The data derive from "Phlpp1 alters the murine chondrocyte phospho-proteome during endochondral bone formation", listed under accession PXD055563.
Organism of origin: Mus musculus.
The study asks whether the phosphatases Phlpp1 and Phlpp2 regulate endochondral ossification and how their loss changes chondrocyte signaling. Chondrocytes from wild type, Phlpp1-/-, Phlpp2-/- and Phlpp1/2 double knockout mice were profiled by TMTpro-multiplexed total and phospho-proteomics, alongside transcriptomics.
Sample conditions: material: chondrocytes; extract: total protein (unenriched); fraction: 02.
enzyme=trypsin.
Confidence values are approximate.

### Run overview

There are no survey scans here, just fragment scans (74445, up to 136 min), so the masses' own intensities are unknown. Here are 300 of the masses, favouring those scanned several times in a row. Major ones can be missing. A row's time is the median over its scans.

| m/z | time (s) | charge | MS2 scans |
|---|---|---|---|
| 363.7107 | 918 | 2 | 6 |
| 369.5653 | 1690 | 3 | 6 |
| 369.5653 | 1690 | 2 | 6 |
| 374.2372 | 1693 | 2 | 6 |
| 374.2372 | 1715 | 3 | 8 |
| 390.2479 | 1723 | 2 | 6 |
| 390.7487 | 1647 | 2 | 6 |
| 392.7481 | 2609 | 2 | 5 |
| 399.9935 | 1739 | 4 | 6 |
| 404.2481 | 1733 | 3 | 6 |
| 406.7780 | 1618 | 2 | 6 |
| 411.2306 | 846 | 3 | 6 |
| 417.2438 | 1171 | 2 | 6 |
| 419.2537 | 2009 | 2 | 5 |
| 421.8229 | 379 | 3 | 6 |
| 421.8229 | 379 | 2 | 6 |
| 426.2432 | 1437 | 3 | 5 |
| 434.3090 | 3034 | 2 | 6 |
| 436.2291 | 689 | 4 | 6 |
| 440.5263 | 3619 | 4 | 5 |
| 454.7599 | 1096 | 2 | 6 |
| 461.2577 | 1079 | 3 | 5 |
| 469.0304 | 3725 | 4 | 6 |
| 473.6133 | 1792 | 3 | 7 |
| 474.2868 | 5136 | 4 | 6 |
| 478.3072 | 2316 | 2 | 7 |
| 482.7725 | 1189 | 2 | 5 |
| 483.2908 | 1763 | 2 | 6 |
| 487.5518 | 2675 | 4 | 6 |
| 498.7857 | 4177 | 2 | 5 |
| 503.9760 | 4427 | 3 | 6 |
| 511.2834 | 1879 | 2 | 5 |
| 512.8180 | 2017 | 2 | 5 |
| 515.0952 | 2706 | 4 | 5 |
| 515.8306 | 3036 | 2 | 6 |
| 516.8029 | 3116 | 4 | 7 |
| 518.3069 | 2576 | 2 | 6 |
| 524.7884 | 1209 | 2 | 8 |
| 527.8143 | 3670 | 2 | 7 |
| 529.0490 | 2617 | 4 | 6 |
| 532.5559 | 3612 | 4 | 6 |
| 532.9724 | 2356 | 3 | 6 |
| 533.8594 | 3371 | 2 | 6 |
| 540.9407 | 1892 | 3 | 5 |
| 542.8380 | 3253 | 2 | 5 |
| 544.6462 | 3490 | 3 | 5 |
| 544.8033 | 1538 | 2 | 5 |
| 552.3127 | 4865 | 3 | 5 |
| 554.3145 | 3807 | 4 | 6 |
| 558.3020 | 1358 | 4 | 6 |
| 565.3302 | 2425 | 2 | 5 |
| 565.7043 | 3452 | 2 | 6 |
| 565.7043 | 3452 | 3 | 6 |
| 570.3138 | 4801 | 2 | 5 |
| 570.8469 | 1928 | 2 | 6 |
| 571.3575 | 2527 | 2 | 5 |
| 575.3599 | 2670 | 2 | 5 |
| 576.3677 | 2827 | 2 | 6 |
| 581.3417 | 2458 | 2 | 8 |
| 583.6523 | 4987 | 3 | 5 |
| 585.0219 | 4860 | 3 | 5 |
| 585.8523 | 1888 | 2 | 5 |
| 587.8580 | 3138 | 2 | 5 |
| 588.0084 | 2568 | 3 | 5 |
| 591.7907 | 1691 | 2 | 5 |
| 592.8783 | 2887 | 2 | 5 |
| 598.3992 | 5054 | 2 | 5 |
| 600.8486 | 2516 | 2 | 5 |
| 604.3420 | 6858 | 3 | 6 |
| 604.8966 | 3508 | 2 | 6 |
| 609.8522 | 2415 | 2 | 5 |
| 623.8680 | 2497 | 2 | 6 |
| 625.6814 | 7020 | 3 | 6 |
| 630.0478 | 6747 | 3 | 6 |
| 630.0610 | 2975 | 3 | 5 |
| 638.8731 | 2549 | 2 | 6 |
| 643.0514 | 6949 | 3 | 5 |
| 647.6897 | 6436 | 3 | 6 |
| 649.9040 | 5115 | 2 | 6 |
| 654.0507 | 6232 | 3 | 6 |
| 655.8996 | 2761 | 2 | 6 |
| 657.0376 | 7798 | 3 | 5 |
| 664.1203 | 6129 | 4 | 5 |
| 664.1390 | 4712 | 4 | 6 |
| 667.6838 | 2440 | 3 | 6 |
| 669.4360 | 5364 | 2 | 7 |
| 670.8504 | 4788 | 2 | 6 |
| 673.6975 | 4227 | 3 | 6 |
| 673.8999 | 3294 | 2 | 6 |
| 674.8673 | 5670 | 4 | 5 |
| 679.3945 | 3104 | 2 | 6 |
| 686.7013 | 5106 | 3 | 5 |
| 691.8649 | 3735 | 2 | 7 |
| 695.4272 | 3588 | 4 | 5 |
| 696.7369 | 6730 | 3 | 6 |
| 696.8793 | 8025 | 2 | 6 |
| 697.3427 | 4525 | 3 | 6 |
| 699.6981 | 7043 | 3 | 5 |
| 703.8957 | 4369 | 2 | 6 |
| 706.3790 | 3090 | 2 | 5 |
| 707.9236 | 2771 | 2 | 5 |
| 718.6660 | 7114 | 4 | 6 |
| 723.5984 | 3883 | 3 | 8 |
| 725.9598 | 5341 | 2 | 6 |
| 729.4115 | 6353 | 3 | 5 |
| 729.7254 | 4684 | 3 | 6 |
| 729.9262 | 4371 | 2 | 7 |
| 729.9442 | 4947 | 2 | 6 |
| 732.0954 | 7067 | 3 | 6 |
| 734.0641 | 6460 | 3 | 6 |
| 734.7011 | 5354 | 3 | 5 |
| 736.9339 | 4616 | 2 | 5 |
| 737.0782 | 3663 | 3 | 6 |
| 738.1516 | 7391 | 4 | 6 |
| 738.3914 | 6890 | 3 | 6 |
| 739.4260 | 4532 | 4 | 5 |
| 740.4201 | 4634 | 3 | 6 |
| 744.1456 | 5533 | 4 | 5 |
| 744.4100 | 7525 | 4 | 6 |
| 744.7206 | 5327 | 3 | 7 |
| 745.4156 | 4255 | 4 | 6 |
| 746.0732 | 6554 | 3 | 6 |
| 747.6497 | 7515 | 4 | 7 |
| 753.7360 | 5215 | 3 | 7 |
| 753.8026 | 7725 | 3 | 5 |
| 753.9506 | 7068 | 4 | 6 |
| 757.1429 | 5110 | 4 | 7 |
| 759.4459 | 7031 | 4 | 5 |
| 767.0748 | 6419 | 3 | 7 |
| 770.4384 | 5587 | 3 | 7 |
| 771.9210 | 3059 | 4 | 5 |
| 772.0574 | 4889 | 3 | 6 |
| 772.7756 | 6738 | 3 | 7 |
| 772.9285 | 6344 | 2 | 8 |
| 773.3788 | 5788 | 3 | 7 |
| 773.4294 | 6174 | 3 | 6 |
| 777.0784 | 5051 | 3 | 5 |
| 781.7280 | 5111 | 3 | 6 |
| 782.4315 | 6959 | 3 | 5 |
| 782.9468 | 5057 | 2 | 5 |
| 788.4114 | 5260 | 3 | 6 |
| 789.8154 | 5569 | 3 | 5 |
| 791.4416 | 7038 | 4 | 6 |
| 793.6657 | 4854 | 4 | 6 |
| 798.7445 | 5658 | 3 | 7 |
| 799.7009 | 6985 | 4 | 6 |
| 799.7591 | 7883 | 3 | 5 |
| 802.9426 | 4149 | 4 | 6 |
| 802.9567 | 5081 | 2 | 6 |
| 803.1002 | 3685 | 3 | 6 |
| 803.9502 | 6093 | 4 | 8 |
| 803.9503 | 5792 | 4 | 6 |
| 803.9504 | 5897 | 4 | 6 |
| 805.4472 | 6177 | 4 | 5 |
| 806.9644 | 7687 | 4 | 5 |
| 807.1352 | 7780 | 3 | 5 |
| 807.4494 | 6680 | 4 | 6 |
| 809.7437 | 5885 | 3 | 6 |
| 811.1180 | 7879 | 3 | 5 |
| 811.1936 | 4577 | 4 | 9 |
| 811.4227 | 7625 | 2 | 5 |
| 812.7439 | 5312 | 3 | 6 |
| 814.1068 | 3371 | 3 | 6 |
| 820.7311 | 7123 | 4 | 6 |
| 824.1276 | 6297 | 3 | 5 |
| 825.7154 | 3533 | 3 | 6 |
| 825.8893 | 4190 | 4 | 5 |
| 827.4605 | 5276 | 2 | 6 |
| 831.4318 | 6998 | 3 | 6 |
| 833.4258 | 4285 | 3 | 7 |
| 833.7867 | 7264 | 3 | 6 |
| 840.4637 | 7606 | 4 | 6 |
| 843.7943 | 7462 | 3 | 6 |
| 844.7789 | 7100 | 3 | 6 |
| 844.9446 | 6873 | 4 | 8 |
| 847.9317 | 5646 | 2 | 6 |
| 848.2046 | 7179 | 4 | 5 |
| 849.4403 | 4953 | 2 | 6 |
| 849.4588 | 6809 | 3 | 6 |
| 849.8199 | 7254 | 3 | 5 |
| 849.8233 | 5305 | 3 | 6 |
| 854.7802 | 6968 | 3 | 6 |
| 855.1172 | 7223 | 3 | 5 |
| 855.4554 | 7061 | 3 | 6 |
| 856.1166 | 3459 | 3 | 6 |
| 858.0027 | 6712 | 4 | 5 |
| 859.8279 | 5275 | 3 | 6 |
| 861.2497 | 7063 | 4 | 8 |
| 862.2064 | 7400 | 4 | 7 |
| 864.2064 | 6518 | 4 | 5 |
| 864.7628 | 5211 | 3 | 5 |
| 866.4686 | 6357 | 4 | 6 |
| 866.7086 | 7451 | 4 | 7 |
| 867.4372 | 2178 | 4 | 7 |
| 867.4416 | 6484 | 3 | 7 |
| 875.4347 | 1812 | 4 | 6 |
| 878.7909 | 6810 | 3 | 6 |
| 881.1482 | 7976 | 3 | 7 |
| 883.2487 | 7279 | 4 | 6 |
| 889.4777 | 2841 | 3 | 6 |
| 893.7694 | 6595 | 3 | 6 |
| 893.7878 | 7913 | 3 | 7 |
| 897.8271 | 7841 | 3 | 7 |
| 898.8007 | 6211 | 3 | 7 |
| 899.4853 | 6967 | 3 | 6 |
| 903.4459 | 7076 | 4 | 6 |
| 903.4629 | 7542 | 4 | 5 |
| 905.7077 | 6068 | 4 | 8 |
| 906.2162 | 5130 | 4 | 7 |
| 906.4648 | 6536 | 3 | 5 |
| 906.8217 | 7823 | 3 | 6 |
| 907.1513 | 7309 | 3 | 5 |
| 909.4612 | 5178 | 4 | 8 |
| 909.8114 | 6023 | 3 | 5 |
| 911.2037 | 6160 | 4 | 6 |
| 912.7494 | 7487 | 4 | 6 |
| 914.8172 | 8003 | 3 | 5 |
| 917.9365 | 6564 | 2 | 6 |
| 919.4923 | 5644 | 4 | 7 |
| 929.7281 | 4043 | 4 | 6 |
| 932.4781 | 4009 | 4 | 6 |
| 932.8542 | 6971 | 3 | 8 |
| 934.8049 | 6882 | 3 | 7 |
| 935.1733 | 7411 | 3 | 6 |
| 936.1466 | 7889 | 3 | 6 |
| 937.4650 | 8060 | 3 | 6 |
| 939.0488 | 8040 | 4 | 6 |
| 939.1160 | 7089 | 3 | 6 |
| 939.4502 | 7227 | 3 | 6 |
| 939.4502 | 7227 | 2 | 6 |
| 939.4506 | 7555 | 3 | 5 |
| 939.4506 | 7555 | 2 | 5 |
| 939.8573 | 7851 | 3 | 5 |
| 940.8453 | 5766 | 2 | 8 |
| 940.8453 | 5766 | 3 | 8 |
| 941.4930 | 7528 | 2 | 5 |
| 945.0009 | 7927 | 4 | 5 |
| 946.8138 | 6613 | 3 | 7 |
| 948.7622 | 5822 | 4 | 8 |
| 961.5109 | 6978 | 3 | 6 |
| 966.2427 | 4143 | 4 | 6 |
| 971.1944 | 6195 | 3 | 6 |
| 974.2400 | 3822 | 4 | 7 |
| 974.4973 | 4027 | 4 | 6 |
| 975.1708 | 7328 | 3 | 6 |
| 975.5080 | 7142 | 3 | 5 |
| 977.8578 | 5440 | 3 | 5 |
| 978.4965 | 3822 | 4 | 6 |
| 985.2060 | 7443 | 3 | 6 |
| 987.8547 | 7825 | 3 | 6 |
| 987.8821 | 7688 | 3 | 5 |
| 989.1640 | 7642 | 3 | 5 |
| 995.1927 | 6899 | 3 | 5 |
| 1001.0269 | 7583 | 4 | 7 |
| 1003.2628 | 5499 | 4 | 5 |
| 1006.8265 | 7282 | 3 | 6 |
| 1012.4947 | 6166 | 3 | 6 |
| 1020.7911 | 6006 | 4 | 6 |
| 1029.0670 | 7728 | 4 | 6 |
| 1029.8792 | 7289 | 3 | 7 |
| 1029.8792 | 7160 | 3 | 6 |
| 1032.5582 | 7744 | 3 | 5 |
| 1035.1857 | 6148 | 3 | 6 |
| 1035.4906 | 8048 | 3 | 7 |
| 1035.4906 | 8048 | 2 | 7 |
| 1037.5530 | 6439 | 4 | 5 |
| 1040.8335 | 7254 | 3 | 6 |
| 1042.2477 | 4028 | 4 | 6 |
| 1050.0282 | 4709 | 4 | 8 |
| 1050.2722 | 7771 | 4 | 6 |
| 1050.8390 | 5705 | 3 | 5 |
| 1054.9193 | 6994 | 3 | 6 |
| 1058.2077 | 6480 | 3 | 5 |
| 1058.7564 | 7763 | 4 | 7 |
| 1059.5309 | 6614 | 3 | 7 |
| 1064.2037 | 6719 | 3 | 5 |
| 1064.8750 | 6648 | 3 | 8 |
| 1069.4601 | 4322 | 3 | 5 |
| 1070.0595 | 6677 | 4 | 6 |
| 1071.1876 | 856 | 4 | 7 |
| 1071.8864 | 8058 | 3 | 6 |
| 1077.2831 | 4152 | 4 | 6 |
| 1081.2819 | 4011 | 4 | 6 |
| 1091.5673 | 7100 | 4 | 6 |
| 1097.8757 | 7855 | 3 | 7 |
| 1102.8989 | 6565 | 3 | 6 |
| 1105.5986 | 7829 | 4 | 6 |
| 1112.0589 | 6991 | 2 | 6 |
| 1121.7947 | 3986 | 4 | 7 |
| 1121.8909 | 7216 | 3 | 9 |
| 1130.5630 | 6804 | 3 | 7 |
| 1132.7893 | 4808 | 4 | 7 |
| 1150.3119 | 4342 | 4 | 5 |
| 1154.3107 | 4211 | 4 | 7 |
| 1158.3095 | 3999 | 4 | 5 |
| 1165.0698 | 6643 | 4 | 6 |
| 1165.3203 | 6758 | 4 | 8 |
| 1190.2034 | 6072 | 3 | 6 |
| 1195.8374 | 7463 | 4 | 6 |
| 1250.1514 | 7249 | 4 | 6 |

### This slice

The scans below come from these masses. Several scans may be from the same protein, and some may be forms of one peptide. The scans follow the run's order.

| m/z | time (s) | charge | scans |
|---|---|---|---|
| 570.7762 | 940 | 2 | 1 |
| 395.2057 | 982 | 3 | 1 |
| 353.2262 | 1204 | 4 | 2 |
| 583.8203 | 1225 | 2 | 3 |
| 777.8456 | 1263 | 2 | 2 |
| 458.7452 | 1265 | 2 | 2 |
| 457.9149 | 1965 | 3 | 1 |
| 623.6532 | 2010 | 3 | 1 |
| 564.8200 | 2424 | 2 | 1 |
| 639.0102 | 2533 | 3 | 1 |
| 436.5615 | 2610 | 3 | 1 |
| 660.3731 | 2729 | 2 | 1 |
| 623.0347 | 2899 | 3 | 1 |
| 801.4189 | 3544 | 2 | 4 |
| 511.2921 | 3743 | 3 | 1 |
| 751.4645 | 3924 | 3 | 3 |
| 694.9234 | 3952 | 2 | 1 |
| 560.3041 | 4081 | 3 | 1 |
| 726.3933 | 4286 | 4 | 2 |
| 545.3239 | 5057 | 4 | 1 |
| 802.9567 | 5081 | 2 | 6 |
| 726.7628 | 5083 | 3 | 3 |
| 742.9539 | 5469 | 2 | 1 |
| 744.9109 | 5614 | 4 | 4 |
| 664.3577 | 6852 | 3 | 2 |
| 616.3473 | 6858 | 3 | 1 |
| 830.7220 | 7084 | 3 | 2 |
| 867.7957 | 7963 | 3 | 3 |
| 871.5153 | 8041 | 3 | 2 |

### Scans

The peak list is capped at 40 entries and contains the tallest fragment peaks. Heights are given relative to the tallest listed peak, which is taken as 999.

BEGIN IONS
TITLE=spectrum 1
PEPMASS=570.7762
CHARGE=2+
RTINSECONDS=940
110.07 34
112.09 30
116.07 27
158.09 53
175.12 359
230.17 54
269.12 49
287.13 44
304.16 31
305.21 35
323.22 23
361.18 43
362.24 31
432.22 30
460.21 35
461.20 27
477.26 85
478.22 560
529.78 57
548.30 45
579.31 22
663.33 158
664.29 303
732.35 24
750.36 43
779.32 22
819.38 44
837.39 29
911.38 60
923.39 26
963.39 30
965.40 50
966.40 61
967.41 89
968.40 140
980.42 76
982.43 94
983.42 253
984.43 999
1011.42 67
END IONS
Peak identities: {"y1 +R": 175.12, "y2 +E": 304.16, "y4 +SS": 478.22, "y6 +AD": 664.29, "y7 +D": 779.32, "b1 +[TMTpro]-G": 362.24, "b2 +D": 477.26, "b3 +A": 548.30, "b4 +D": 663.33, "b5 +S": 750.36, "b6 +S": 837.39, "y1-NH3": 158.09, "y2-NH3": 287.13, "y4-H2O": 460.21, "y4-NH3": 461.20, "b5-H2O": 732.35, "b6-H2O": 819.38, "R-NH3 immonium": 112.09, "intact tag": 305.21}
Proposed sequence: [TMTpro]-GDADSSER (prob. 99%)
Source protein: Interferon-induced protein with tetratricopeptide repeats 3 (Ifit3, Q64345)

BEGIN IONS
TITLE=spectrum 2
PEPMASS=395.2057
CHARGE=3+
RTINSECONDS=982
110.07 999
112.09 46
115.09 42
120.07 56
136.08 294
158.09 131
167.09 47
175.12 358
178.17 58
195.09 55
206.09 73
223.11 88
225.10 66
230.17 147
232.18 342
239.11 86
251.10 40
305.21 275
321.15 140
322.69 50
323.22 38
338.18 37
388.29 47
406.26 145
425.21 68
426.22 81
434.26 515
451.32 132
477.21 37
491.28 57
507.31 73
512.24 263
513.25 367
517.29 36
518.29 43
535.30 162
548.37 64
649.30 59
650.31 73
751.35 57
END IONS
Peak identities: {"y1 +R": 175.12, "y2 +Y": 338.18, "y3 +S": 425.21, "y4 +S": 512.24, "y5 +H": 649.30, "b1 +[TMTpro]-E": 434.26, "b2 +T": 535.30, "y1-NH3": 158.09, "y2-NH3": 321.15, "b2-H2O": 517.29, "a1": 406.26, "a2": 507.31, "int. SY-CO": 223.11, "int. HS": 225.10, "int. TH": 239.11, "int. SY": 251.10, "H immonium": 110.07, "R-NH3 immonium": 112.09, "Y immonium": 136.08, "intact tag": 305.21}
Proposed sequence: [TMTpro]-ETHSSYR (prob. 99%)
Source protein: Pre-mRNA-splicing factor CWC22 homolog (Cwc22, Q8C5N3)

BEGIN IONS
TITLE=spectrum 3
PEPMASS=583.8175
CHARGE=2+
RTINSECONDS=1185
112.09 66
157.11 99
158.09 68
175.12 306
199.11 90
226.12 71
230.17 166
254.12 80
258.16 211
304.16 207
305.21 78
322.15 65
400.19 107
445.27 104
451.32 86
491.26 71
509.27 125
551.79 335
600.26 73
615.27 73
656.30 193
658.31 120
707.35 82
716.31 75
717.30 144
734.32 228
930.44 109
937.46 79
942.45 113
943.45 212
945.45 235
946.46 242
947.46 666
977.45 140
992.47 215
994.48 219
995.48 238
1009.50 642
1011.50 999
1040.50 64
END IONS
Peak identities: no assignments
Proposed sequence: none found

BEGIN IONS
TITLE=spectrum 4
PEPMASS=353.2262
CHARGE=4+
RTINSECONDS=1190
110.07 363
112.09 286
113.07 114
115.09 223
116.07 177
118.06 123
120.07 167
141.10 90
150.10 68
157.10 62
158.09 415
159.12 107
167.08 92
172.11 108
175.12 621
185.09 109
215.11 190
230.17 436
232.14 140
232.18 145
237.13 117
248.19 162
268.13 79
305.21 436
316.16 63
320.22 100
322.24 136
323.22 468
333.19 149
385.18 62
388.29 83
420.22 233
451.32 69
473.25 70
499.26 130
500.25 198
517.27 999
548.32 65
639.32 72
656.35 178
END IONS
Peak identities: {"y1 +R": 175.12, "y2 +G": 232.14, "y3 +T": 333.19, "y4 +S": 420.22, "y5 +P": 517.27, "y1-NH3": 158.09, "y2-NH3": 215.11, "y3-NH3": 316.16, "y5-H2O": 499.26, "y5-NH3": 500.25, "y6-NH3": 656.35, "int. PS-CO": 157.10, "int. PS-H2O": 167.08, "int. PS": 185.09, "R-NH3 immonium": 112.09, "intact tag": 305.21}
Proposed sequence: [TMTpro]-K[TMTpro]RPSTGR (prob. 98%)
Source protein: CWF19-like protein 1 (Cwf19l1, Q8CI33)

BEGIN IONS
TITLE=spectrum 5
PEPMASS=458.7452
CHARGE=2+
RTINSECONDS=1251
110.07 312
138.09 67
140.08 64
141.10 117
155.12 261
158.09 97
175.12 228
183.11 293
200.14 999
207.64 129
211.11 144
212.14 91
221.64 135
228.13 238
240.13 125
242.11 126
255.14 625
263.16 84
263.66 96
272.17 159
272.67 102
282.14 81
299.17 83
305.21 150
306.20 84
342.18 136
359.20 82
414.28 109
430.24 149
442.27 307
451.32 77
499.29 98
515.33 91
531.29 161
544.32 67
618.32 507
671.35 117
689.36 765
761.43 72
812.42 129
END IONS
Peak identities: {"y1 +R": 175.12, "y2 +P": 272.17, "y3 +S": 359.20, "y4 +A": 430.24, "y5 +T": 531.29, "y6 +S": 618.32, "y7 +A": 689.36, "b2 +NL": 228.13, "b3 +A": 299.17, "y1-NH3": 158.09, "y2-NH3": 255.14, "y3-NH3": 342.18, "y7-H2O": 671.35, "b2-NH3": 211.11, "b3-NH3": 282.14, "a2": 200.14}
Proposed sequence: NLASTASPR (prob. 99%)
Source protein: CTTNBP2 N-terminal-like protein (Cttnbp2nl, Q99LJ0)

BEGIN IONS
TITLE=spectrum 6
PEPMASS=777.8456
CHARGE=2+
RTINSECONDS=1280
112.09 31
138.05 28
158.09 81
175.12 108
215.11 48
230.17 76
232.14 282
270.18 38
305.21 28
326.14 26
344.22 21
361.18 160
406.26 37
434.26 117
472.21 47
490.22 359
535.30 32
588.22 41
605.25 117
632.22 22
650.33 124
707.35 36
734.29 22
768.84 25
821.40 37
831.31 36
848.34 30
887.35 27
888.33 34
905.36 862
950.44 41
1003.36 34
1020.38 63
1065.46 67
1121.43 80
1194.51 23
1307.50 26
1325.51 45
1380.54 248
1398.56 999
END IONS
Peak identities: {"y1 +R": 175.12, "y2 +G": 232.14, "y3 +E": 361.18, "y4 +E": 490.22, "y5 +D": 605.25, "y6 +E": 734.29, "y7 +N": 848.34, "y8 +G": 905.36, "y9 +N[Deamidated]": 1020.38, "y10 +T": 1121.43, "b1 +[TMTpro]-E": 434.26, "b2 +T": 535.30, "b3 +N[Deamidated]": 650.33, "b4 +G": 707.35, "b5 +N": 821.40, "b6 +E": 950.44, "b7 +D": 1065.46, "b8 +E": 1194.51, "y1-NH3": 158.09, "y2-NH3": 215.11, "y4-H2O": 472.21, "y5-NH3": 588.22, "y7-NH3": 831.31, "y8-H2O": 887.35, "y8-NH3": 888.33, "y9-NH3": 1003.36, "a1": 406.26, "prec-H2O++": 768.84, "R-NH3 immonium": 112.09, "intact tag": 305.21}
Proposed sequence: [TMTpro]-ETN[Deamidated]GNEDEEGR (prob. 99%)
Source protein: Probable ATP-dependent RNA helicase DDX23 (Ddx23, D3Z0M9)

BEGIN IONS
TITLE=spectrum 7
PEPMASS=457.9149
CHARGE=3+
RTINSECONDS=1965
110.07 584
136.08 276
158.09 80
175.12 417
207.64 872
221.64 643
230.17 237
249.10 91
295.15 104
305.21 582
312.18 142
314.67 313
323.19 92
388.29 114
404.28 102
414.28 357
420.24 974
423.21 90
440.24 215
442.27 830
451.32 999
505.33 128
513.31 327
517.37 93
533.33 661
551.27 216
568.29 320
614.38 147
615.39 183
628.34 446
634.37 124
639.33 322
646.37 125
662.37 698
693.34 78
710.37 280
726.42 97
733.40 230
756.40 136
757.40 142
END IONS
Peak identities: {"y1 +R": 175.12, "y2 +H": 312.18, "y3 +Q": 440.24, "y4 +Q": 568.29, "y5 +A": 639.33, "y6 +A": 710.37, "b1 +[TMTpro]-D": 420.24, "b2 +L": 533.33, "b3 +E": 662.37, "b4 +A": 733.40, "y1-NH3": 158.09, "y2-NH3": 295.15, "y3-NH3": 423.21, "y4-NH3": 551.27, "y6-NH3": 693.34, "a2": 505.33, "a3": 634.37, "H immonium": 110.07, "intact tag": 305.21}
Proposed sequence: [TMTpro]-DLEAAQQHR (prob. 99%)
Source protein: CTTNBP2 N-terminal-like protein (Cttnbp2nl, Q99LJ0)

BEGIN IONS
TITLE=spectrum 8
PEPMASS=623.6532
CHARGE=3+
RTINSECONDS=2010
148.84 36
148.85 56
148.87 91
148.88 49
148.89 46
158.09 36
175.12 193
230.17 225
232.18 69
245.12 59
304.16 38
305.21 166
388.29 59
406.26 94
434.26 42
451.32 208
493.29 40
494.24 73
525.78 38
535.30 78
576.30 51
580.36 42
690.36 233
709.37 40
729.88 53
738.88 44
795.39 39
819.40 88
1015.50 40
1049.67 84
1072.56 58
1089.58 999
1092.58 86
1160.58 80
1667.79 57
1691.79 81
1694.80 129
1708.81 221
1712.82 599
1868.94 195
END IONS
Peak identities: {"y1 +R": 175.12, "y4 +TMS": 494.24, "y6 +PV": 690.36, "y7 +E": 819.40, "y10 +QGR": 1160.58, "b2 +[TMTpro]-ST": 493.29, "b4 +SE": 709.37, "b7++ +QGR": 525.78, "b11++": 738.88, "y1-NH3": 158.09, "y2-NH3": 245.12, "y9-NH3": 1015.50, "b11-H2O++": 729.88, "prec": 1868.94, "intact tag": 305.21}
Proposed sequence: [TMTpro]-STSEQGREPVTMSR (prob. 98%)
Source protein: CTTNBP2 N-terminal-like protein (Cttnbp2nl, Q99LJ0)

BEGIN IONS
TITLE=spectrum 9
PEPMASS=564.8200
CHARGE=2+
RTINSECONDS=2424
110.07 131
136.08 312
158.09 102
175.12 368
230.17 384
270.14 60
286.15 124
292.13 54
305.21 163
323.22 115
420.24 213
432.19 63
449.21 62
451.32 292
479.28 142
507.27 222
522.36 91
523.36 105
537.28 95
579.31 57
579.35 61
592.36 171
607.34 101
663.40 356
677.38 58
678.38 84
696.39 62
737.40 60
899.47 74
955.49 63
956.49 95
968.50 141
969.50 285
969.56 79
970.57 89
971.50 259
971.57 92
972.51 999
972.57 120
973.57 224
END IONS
Peak identities: {"y1 +R": 175.12, "y4 +AYQ": 537.28, "y6 +SL": 737.40, "b2 +[TMTpro]-SS": 479.28, "b3 +L": 592.36, "b4 +A": 663.40, "y1-NH3": 158.09, "y2-NH3": 286.15, "y3-NH3": 449.21, "Y immonium": 136.08, "intact tag": 305.21}
Proposed sequence: [TMTpro]-SSLAYQR (prob. 95%)
Source protein: Pre-mRNA-splicing factor CWC22 homolog (Cwc22, Q8C5N3)

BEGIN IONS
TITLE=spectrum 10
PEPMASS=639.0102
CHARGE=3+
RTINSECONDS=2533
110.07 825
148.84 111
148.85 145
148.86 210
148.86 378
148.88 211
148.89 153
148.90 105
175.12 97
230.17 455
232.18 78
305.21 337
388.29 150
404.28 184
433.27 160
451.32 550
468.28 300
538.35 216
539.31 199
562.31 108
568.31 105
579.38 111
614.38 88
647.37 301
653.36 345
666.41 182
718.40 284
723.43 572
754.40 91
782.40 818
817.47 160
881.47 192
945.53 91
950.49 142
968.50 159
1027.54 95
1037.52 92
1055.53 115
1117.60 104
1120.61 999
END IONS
Peak identities: {"y1 +K[TMTpro]": 451.32, "y2 +S": 538.35, "y4 +GA": 666.41, "y5 +G": 723.43, "b1 +[TMTpro]-Y": 468.28, "b2 +A": 539.31, "b3 +N": 653.36, "b4 +E": 782.40, "b5 +V": 881.47, "b6 +S": 968.50, "b7 +S": 1055.53, "b6-H2O": 950.49, "b7-H2O": 1037.52, "a4": 754.40, "a7": 1027.54, "H immonium": 110.07, "intact tag": 305.21}
Proposed sequence: [TMTpro]-YANEVSSHGGASK[TMTpro] (prob. 99%)
Source protein: Signal recognition particle subunit SRP68 (Srp68, Q8BMA6)
Probably co-isolated: [TMTpro]-VQDAVQQHQQK[TMTpro] [z=3] - y2 579.38, b3 647.37, b4 718.40, b5 817.47, b6 945.53

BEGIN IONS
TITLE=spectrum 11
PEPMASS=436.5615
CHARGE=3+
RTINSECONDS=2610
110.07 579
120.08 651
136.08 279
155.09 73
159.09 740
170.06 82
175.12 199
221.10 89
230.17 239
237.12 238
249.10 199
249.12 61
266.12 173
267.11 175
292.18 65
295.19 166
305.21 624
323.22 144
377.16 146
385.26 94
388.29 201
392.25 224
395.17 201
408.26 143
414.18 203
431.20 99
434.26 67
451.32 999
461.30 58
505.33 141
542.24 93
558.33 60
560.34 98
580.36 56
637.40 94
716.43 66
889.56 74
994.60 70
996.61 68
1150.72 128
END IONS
Peak identities: {"y1 +K[TMTpro]": 451.32, "y2 +W": 637.40, "b3 +FEH": 414.18, "b4 +Q": 542.24, "a2": 249.12, "int. EH-H2O": 249.10, "int. HQ": 266.12, "int. EH": 267.11, "int. EHQ-H2O": 377.16, "int. EHQ": 395.17, "H immonium": 110.07, "F immonium": 120.08, "W immonium": 159.09, "intact tag": 305.21}
Proposed sequence: FEHQEWK[TMTpro] (prob. 95%)
Source protein: Signal recognition particle subunit SRP68 (Srp68, Q8BMA6)

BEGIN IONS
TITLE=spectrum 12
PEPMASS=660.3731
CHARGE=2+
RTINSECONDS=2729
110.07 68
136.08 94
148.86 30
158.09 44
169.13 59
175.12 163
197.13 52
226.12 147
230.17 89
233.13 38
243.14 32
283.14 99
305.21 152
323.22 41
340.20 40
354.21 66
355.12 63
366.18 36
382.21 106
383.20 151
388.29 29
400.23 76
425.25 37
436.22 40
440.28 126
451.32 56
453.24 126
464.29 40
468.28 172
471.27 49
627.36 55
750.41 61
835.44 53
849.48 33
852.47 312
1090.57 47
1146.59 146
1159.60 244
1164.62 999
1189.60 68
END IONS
Peak identities: {"y1 +R": 175.12, "y3 +PQ": 400.23, "y4 +A": 471.27, "y6 +GV": 627.36, "y8 +PQ": 852.47, "b1 +[TMTpro]-Y": 468.28, "b4 +PQG": 750.41, "b5 +V": 849.48, "y1-NH3": 158.09, "y3-NH3": 383.20, "y8-NH3": 835.44, "a1": 440.28, "int. PQG": 283.14, "int. PQGV": 382.21, "int. PQGVA": 453.24, "Y immonium": 136.08, "intact tag": 305.21}
Proposed sequence: [TMTpro]-YPQGVAPQR (prob. 99%)
Source protein: Insulin-like growth factor 2 mRNA-binding protein 2 (Igf2bp2, Q5SF07)

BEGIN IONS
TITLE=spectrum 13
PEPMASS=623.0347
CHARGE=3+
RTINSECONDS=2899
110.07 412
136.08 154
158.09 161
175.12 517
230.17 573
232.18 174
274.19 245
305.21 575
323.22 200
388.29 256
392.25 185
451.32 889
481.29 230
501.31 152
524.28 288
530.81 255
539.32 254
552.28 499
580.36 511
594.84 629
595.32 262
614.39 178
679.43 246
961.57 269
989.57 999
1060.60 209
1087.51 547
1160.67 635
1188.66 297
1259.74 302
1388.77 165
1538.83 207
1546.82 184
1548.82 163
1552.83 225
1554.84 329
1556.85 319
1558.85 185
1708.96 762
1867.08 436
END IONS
Peak identities: {"y1 +K[TMTpro]": 451.32, "y2 +E": 580.36, "y3 +V": 679.43, "b6": 989.57, "b7 +A": 1060.60, "b7++": 530.81, "b8 +Q": 1188.66, "b8++": 594.84, "y10-H2O": 1388.77, "b2-NH3": 501.31, "b3-NH3": 614.39, "a6": 961.57, "a8": 1160.67, "prec": 1867.08, "intact tag": 305.21}
Proposed sequence: [TMTpro]-RGLQTEAQVEK[TMTpro] (prob. 99%)
Source protein: CTTNBP2 N-terminal-like protein (Cttnbp2nl, Q99LJ0)

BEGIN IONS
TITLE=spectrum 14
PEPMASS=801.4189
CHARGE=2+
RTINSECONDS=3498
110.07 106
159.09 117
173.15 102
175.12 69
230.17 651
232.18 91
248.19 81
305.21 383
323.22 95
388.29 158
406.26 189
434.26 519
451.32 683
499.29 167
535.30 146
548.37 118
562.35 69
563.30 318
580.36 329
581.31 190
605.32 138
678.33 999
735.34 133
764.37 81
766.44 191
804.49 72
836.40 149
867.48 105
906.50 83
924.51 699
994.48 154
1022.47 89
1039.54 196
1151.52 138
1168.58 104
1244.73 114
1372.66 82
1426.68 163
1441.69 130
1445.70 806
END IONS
Peak identities: {"y1 +K[TMTpro]": 451.32, "y2 +E": 580.36, "y3 +W": 766.44, "y4 +T": 867.48, "y5 +G": 924.51, "y6 +N[Deamidated]": 1039.54, "y7 +E": 1168.58, "b1 +[TMTpro]-E": 434.26, "b2 +E": 563.30, "b3 +N[Deamidated]": 678.33, "b4 +G": 735.34, "b5 +T": 836.40, "b6 +W": 1022.47, "b7 +E": 1151.52, "y2-H2O": 562.35, "y5-H2O": 906.50, "a1": 406.26, "a2": 535.30, "a6": 994.48, "W immonium": 159.09, "intact tag": 305.21}
Proposed sequence: [TMTpro]-EEN[Deamidated]GTWEK[TMTpro] (prob. 99%)
Source protein: Protein SEC13 homolog (Sec13, Q9D1M0)

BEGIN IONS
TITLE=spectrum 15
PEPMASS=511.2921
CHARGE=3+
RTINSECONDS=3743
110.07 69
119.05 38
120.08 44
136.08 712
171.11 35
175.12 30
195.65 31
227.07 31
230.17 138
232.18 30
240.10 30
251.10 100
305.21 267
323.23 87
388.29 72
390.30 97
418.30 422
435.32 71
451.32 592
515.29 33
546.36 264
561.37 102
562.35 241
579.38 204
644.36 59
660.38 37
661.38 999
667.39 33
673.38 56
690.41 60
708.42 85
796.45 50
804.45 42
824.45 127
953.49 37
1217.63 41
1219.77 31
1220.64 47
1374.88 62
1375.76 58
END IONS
Peak identities: {"y1 +K[TMTpro]": 451.32, "y2 +Q": 579.38, "y3 +E": 708.42, "b1 +[TMTpro]-L": 418.30, "b2 +Q": 546.36, "b3 +D": 661.38, "b4 +Y": 824.45, "b5 +E": 953.49, "y2-H2O": 561.37, "y2-NH3": 562.35, "y3-H2O": 690.41, "b3-NH3": 644.36, "a1": 390.30, "a4": 796.45, "Y immonium": 136.08, "intact tag": 305.21}
Proposed sequence: [TMTpro]-LQDYEQK[TMTpro] (prob. 99%)
Source protein: Ezrin (Ezr, P26040)

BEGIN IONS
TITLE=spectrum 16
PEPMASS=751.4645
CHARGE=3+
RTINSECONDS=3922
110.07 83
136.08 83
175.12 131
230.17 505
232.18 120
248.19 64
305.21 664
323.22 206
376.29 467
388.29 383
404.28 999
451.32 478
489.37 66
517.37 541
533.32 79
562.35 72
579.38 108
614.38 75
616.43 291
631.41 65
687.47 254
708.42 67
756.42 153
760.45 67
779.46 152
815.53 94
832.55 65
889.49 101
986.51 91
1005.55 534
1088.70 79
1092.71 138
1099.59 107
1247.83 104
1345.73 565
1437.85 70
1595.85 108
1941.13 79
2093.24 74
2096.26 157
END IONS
Peak identities: {"y1 +K[TMTpro]": 451.32, "y2 +Q": 579.38, "y3 +E": 708.42, "y4 +A": 779.46, "y6 +PE": 1005.55, "y7 +K[TMTpro]": 1437.85, "b1 +[TMTpro]-V": 404.28, "b2 +I": 517.37, "b3 +V": 616.43, "b4 +A": 687.47, "b5 +Q": 815.53, "b6 +K[TMTpro]": 1247.83, "y2-NH3": 562.35, "a1": 376.29, "a2": 489.37, "intact tag": 305.21}
Proposed sequence: [TMTpro]-VIVAQK[TMTpro]PEAEQK[TMTpro] (prob. 99%)
Source protein: Pre-mRNA-splicing factor CWC22 homolog (Cwc22, Q8C5N3)
Probably co-isolated: [TMTpro]-VINEEYK[TMTpro] [z=2] - y2 614.38, b3 631.41, b4 760.45, b5 889.49, y5 986.51, y6 1099.59

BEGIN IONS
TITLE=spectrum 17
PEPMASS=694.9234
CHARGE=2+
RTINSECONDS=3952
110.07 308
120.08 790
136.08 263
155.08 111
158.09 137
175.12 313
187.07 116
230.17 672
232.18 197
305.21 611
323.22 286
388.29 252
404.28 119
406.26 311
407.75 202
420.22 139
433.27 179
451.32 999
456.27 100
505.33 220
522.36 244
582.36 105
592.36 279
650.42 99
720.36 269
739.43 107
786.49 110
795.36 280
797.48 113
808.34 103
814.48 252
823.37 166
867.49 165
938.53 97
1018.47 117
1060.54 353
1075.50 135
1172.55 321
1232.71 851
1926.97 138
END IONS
Peak identities: {"y1 +K[TMTpro]": 451.32, "y2 +A": 522.36, "y3 +Q": 650.42, "y4 +F": 797.48, "b1 +[TMTpro]-T": 406.26, "b2 +V": 505.33, "b3 +S": 592.36, "b4 +F": 739.43, "b5 +Q": 867.49, "b6 +A": 938.53, "F immonium": 120.08, "intact tag": 305.21}
Proposed sequence: [TMTpro]-TVSFQAK[TMTpro] (prob. 99%)
Source protein: Large ribosomal subunit protein mL63 (Mrpl57, Q9CQF8)

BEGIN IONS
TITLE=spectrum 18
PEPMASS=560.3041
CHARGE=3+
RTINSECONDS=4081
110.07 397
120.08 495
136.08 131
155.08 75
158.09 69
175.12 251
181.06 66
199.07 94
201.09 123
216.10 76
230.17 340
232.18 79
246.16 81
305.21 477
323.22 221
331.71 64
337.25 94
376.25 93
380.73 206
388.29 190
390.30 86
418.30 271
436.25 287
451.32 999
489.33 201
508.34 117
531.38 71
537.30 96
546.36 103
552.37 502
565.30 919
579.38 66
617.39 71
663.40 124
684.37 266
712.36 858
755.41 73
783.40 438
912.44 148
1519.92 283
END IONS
Peak identities: {"y1 +K[TMTpro]": 451.32, "y2 +T": 552.37, "b1 +[TMTpro]-M": 436.25, "b2 +E": 565.30, "b3 +F": 712.36, "b4 +A": 783.40, "b5 +E": 912.44, "y3-NH3": 663.40, "y3-H2O++": 331.71, "a2": 537.30, "a3": 684.37, "a4": 755.41, "int. AE": 201.09, "int. SQ": 216.10, "F immonium": 120.08, "intact tag": 305.21}
Proposed sequence: [TMTpro]-MEFAESQTK[TMTpro] (prob. 99%)
Source protein: Pre-mRNA-splicing factor CWC22 homolog (Cwc22, Q8C5N3)

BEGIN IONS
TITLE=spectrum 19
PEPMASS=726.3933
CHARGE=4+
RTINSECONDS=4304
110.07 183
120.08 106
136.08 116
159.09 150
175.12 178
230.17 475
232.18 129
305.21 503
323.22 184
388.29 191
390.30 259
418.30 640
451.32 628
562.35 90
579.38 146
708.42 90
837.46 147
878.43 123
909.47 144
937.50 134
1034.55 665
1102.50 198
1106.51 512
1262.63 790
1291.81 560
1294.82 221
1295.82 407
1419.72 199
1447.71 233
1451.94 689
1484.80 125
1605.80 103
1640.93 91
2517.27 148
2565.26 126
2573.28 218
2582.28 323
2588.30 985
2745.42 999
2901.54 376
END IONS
Peak identities: {"y1 +K[TMTpro]": 451.32, "y2 +Q": 579.38, "y3 +E": 708.42, "y4 +E": 837.46, "y8": 1640.93, "b1 +[TMTpro]-L": 418.30, "b7": 1262.63, "b9 +GQ": 1447.71, "y2-NH3": 562.35, "a1": 390.30, "a9": 1419.72, "W immonium": 159.09, "intact tag": 305.21}
Proposed sequence: [TMTpro]-LWREEEDGQWK[TMTpro]EEQK[TMTpro] (prob. 99%)
Source protein: Protein SEC13 homolog (Sec13, Q9D1M0)

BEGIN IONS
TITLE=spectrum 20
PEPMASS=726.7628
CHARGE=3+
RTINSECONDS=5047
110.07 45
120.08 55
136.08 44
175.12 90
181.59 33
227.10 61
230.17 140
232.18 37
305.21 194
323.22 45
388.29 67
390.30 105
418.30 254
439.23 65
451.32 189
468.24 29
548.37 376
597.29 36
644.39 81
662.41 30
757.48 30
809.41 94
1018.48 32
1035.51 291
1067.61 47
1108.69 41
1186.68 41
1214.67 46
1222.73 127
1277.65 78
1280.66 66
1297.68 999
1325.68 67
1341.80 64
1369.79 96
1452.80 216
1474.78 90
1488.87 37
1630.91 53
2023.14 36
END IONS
Peak identities: {"y1 +K[TMTpro]": 451.32, "y2 +P": 548.37, "y3 +N": 662.41, "b1 +[TMTpro]-L": 418.30, "b4 +K[TMTpro]EE": 1108.69, "b5 +N": 1222.73, "b6 +F": 1369.79, "b8 +FN": 1630.91, "a1": 390.30, "a6": 1341.80, "F immonium": 120.08, "intact tag": 305.21}
Proposed sequence: [TMTpro]-LK[TMTpro]EENFFNPK[TMTpro] (prob. 99%)
Source protein: Insulin-like growth factor 2 mRNA-binding protein 2 (Igf2bp2, Q5SF07)
Probably co-isolated: [TMTpro]-LPELQEYTR [z=2] - y1 175.12, y3 439.23, b3 644.39, b4 757.48, y6 809.41, y8 1035.51

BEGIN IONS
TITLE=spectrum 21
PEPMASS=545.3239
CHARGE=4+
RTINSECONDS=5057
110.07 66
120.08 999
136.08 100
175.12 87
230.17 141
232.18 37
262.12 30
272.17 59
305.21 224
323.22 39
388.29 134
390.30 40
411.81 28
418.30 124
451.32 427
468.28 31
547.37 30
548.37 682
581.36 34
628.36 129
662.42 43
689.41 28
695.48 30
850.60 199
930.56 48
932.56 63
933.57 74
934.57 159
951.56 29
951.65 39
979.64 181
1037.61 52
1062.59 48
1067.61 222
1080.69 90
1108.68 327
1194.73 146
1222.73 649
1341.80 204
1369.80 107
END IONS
The same neutral mass as scan 20, at another charge and at about the same time. Recurring here: scan 20's b1, b4, b5, b6, y1, y2 and y3.
Peak identities: {"y1 +K[TMTpro]": 451.32, "y2 +P": 548.37, "y3 +N": 662.42, "b1 +[TMTpro]-L": 418.30, "b2 +K[TMTpro]": 850.60, "b3 +E": 979.64, "b4 +E": 1108.68, "b5 +N": 1222.73, "b6 +F": 1369.80, "a1": 390.30, "a3": 951.65, "a4": 1080.69, "a5": 1194.73, "a6": 1341.80, "int. NF": 262.12, "F immonium": 120.08, "intact tag": 305.21}
Proposed sequence: [TMTpro]-LK[TMTpro]EENFFNPK[TMTpro] (prob. 99%)
Source protein: Insulin-like growth factor 2 mRNA-binding protein 2 (Igf2bp2, Q5SF07)

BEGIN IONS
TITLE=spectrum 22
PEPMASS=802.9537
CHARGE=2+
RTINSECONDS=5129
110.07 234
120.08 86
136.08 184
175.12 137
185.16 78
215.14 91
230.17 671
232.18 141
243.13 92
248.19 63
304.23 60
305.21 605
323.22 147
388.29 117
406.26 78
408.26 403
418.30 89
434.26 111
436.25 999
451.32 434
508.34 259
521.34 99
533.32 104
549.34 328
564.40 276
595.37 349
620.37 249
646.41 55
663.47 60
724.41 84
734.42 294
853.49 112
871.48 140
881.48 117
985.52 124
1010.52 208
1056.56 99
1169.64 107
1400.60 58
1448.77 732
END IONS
Peak identities: {"y1 +K[TMTpro]": 451.32, "y2 +G": 508.34, "y3 +S": 595.37, "y4 +E": 724.41, "y5 +F": 871.48, "y6 +N": 985.52, "y7 +A": 1056.56, "y8 +L": 1169.64, "b1 +[TMTpro]-M": 436.25, "b2 +L": 549.34, "b3 +A": 620.37, "b4 +N": 734.42, "b5 +F": 881.48, "b6 +E": 1010.52, "a1": 408.26, "a2": 521.34, "a5": 853.49, "F immonium": 120.08, "intact tag": 305.21}
Proposed sequence: [TMTpro]-MLANFESGK[TMTpro] (prob. 99%)
Source protein: Probable ATP-dependent RNA helicase DDX23 (Ddx23, D3Z0M9)

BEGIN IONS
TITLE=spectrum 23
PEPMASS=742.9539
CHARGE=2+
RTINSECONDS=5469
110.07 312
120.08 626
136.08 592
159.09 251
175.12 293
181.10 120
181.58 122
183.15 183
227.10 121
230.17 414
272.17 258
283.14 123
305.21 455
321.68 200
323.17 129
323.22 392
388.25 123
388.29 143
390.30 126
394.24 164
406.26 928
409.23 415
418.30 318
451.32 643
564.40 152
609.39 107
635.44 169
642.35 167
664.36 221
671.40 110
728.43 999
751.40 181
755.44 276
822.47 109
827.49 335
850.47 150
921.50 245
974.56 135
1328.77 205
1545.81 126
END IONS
Peak identities: {"y1 +K[TMTpro]": 451.32, "y2 +L": 564.40, "y3 +A": 635.44, "b1 +[TMTpro]-L": 418.30, "b3 +MD": 664.36, "b4 +S": 751.40, "b5 +V": 850.47, "b6 +A": 921.50, "a1": 390.30, "a5": 822.47, "intact tag": 305.21}
Proposed sequence: [TMTpro]-LMDSVALK[TMTpro] (prob. 99%)
Source protein: CXXC motif containing zinc binding protein (Czib, Q8BHG2)

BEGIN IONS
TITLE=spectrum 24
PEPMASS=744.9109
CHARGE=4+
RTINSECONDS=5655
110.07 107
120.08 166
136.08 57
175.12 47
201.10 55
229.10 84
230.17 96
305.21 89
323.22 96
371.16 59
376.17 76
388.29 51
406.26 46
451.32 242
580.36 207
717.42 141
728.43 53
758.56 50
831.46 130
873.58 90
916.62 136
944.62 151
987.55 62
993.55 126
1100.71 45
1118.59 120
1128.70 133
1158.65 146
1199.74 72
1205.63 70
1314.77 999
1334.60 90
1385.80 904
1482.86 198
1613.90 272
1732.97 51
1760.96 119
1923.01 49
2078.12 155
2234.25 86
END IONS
Peak identities: no assignments
Proposed sequence: unassigned

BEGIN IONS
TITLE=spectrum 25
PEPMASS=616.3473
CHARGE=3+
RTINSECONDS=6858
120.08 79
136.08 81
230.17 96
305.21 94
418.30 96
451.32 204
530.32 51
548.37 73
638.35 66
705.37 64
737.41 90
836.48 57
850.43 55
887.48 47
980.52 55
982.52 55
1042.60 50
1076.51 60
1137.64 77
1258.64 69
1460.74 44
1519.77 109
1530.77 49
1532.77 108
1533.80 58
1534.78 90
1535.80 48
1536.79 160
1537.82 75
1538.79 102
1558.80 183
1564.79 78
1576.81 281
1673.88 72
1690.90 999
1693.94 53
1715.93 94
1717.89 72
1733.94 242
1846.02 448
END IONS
Peak identities: {"y6": 1042.60, "b9": 1715.93, "intact tag": 305.21}
Proposed sequence: [TMTpro]-EELEEVIK[TMTpro]DI + a sodium ion in place of a proton (+21.982 Da) (site open) (prob. 30%) / [TMTpro]-LSDQWQRAARGVR (prob. 5%)
Source protein: Proteasome subunit alpha type-5 (Psma5, Q9Z2U1), if the peptide is right

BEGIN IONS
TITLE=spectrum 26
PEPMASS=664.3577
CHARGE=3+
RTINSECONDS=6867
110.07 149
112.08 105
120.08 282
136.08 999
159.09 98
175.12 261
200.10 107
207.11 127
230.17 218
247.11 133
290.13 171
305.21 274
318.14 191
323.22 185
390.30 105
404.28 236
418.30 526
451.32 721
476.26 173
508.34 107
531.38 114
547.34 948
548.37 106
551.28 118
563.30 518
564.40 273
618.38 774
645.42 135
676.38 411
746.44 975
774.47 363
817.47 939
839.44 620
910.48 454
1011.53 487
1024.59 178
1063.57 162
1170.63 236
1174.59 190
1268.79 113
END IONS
Peak identities: {"y1 +R": 175.12, "y4 +GML": 476.26, "y5 +S": 563.30, "y6 +L": 676.38, "y7 +Y": 839.44, "y8 +A": 910.48, "y9 +T": 1011.53, "y10 +Y": 1174.59, "b1 +[TMTpro]-L": 418.30, "b2 +E": 547.34, "b3 +A": 618.38, "b4 +Q": 746.44, "b5 +A": 817.47, "b7-H2O": 1063.57, "a1": 390.30, "int. AQ": 200.10, "Y immonium": 136.08, "intact tag": 305.21}
Proposed sequence: [TMTpro]-LEAQAYTAYLSGMLR (prob. 99%)
Source protein: Signal recognition particle subunit SRP68 (Srp68, Q8BMA6)

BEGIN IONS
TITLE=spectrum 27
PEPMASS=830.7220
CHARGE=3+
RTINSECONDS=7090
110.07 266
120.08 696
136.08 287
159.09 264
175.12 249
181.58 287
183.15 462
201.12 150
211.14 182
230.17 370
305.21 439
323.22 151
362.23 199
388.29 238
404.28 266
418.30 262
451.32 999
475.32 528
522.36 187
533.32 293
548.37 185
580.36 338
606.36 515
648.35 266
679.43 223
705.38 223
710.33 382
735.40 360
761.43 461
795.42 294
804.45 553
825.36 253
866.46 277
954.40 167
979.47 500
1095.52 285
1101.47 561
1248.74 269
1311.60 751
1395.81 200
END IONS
Peak identities: {"y1 +R": 175.12, "y6": 710.33, "y7 +D": 825.36, "y8 +E": 954.40, "y9 +F": 1101.47, "y11 +PI": 1311.60, "b1 +[TMTpro]-G": 362.23, "b2 +L": 475.32, "b3 +M": 606.36, "b4 +E": 735.40, "b6 +ED": 979.47, "F immonium": 120.08, "intact tag": 305.21}
Proposed sequence: [TMTpro]-GLMEEDAEPIFEDVMMSSR (prob. 99%)
Source protein: Cohesin subunit SA-1 (Stag1, Q9D3E6)

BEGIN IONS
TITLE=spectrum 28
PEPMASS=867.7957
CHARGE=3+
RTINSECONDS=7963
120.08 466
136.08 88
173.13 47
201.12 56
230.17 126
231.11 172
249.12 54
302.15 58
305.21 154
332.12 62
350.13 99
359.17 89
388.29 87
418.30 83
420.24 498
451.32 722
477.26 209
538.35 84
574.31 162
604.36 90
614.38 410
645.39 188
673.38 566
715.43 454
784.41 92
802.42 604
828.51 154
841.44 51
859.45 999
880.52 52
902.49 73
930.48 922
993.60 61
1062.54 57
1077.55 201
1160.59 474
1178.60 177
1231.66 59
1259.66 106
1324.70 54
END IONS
Peak identities: {"y1 +K[TMTpro]": 451.32, "y2 +Y": 614.38, "y3 +T": 715.43, "y4 +L": 828.51, "y8": 1324.70, "b1 +[TMTpro]-N[Deamidated]": 420.24, "b2 +G": 477.26, "b3 +P": 574.31, "b4 +V": 673.38, "b5 +E": 802.42, "b6 +G": 859.45, "b7 +A": 930.48, "b8 +F": 1077.55, "b9 +T": 1178.60, "b5-H2O": 784.41, "b6-H2O": 841.44, "b9-H2O": 1160.59, "b10-H2O": 1259.66, "a4": 645.39, "a7": 902.49, "int. TV-CO": 173.13, "int. TV": 201.12, "int. FT-H2O": 231.11, "int. FT": 249.12, "int. FSD-H2O": 332.12, "int. FSD": 350.13, "F immonium": 120.08, "Y immonium": 136.08, "intact tag": 305.21}
Proposed sequence: [TMTpro]-N[Deamidated]GPVEGAFTVFSDFLTYK[TMTpro] (prob. 99%)
Source protein: Cathepsin B (Ctsb, P10605)

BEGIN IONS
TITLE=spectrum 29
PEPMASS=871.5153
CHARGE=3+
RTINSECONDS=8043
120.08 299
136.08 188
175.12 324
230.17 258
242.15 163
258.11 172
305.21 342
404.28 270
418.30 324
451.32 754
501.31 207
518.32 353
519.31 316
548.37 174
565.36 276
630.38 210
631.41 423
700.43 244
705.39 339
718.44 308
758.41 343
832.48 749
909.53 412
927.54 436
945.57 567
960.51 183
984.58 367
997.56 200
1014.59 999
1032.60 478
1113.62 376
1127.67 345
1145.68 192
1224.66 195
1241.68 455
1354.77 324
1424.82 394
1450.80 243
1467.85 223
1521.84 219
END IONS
Peak identities: {"y1 +R": 175.12, "y4 +NIV": 501.31, "y6 +QE": 758.41, "y8 +LL": 984.58, "y9 +E": 1113.62, "y10 +Q": 1241.68, "y11 +I": 1354.77, "y12 +I": 1467.85, "b1 +[TMTpro]-V": 404.28, "b2 +N": 518.32, "b3 +I": 631.41, "b4 +S": 718.44, "b5 +N": 832.48, "b6 +I": 945.57, "b7 +S": 1032.60, "b8 +I": 1145.68, "y10-NH3": 1224.66, "b4-H2O": 700.43, "b7-H2O": 1014.59, "b8-H2O": 1127.67, "int. IQ": 242.15, "int. QE": 258.11, "intact tag": 305.21}
Proposed sequence: [TMTpro]-VNISNISIIIQELLQENIVR (prob. 99%)
Source protein: Pre-mRNA-splicing factor CWC22 homolog (Cwc22, Q8C5N3)

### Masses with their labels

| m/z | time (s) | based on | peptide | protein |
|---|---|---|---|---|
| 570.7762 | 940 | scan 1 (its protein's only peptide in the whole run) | [TMTpro]-GDADSSER | Ifit3 (rests on one peptide) |
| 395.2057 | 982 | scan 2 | [TMTpro]-ETHSSYR | Cwc22 |
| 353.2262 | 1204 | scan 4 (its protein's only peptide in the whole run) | [TMTpro]-K[TMTpro]RPSTGR | Cwf19l1 (rests on one peptide) |
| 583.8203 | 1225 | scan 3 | unlabelled | - |
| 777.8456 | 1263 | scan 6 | [TMTpro]-ETN[Deamidated]GNEDEEGR | Ddx23 |
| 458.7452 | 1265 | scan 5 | NLASTASPR | Cttnbp2nl |
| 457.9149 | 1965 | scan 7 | [TMTpro]-DLEAAQQHR | Cttnbp2nl |
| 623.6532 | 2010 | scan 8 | [TMTpro]-STSEQGREPVTMSR | Cttnbp2nl |
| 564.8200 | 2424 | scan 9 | [TMTpro]-SSLAYQR | Cwc22 |
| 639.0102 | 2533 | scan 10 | [TMTpro]-YANEVSSHGGASK[TMTpro] | Srp68 |
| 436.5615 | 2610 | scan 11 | FEHQEWK[TMTpro] | Srp68 |
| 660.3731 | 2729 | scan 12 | [TMTpro]-YPQGVAPQR | Igf2bp2 |
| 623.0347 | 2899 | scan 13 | [TMTpro]-RGLQTEAQVEK[TMTpro] | Cttnbp2nl |
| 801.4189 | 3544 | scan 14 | [TMTpro]-EEN[Deamidated]GTWEK[TMTpro] | Sec13 |
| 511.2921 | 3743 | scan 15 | [TMTpro]-LQDYEQK[TMTpro] | Ezr |
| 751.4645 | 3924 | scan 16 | [TMTpro]-VIVAQK[TMTpro]PEAEQK[TMTpro] | Cwc22 |
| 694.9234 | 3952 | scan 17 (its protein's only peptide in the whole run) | [TMTpro]-TVSFQAK[TMTpro] | Mrpl57 (rests on one peptide) |
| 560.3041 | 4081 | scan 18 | [TMTpro]-MEFAESQTK[TMTpro] | Cwc22 |
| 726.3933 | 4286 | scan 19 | [TMTpro]-LWREEEDGQWK[TMTpro]EEQK[TMTpro] | Sec13 |
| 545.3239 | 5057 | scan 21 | [TMTpro]-LK[TMTpro]EENFFNPK[TMTpro] | Igf2bp2 |
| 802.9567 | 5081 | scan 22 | [TMTpro]-MLANFESGK[TMTpro] | Ddx23 |
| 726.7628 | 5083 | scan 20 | [TMTpro]-LK[TMTpro]EENFFNPK[TMTpro] | Igf2bp2 |
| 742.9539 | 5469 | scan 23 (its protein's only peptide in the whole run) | [TMTpro]-LMDSVALK[TMTpro] | Czib (rests on one peptide) |
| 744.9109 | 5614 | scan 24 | unlabelled | - |
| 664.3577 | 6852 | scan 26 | [TMTpro]-LEAQAYTAYLSGMLR | Srp68 |
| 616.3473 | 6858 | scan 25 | [TMTpro]-EELEEVIK[TMTpro]DI and a sodium ion in place of a proton (+21.982 Da), position not fixed by the fragments (only a guess) | Psma5, if the peptide is right |
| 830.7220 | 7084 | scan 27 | [TMTpro]-GLMEEDAEPIFEDVMMSSR | Stag1 |
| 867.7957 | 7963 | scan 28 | [TMTpro]-N[Deamidated]GPVEGAFTVFSDFLTYK[TMTpro] | Ctsb |
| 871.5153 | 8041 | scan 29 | [TMTpro]-VNISNISIIIQELLQENIVR | Cwc22 |

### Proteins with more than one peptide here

- Scans 2, 9, 16, 18 and 29: 5 peptides of Pre-mRNA-splicing factor CWC22 homolog (Cwc22, Q8C5N3). These scans cover residues 17-23, 148-154, 171-190, 478-486 and 652-663 of its 908 residues.
- Scans 5, 7, 8 and 13: 4 peptides of CTTNBP2 N-terminal-like protein (Cttnbp2nl, Q99LJ0). These scans cover residues 227-237, 276-298 and 534-542 of its 638 residues.
- Scans 6 and 22: 2 peptides of Probable ATP-dependent RNA helicase DDX23 (Ddx23, D3Z0M9). These scans cover residues 223-233 and 587-595 of its 819 residues.
- Scans 10, 11 and 26: 3 peptides of Signal recognition particle subunit SRP68 (Srp68, Q8BMA6). These scans cover residues 183-204 and 491-503 of its 625 residues.
- Scans 12, 20 and 21: 2 peptides of Insulin-like growth factor 2 mRNA-binding protein 2 (Igf2bp2, Q5SF07). These scans cover residues 489-498 and 582-590 of its 592 residues.
- Scans 14 and 19: 2 peptides of Protein SEC13 homolog (Sec13, Q9D1M0). These scans cover residues 88-95 and 193-207 of its 322 residues.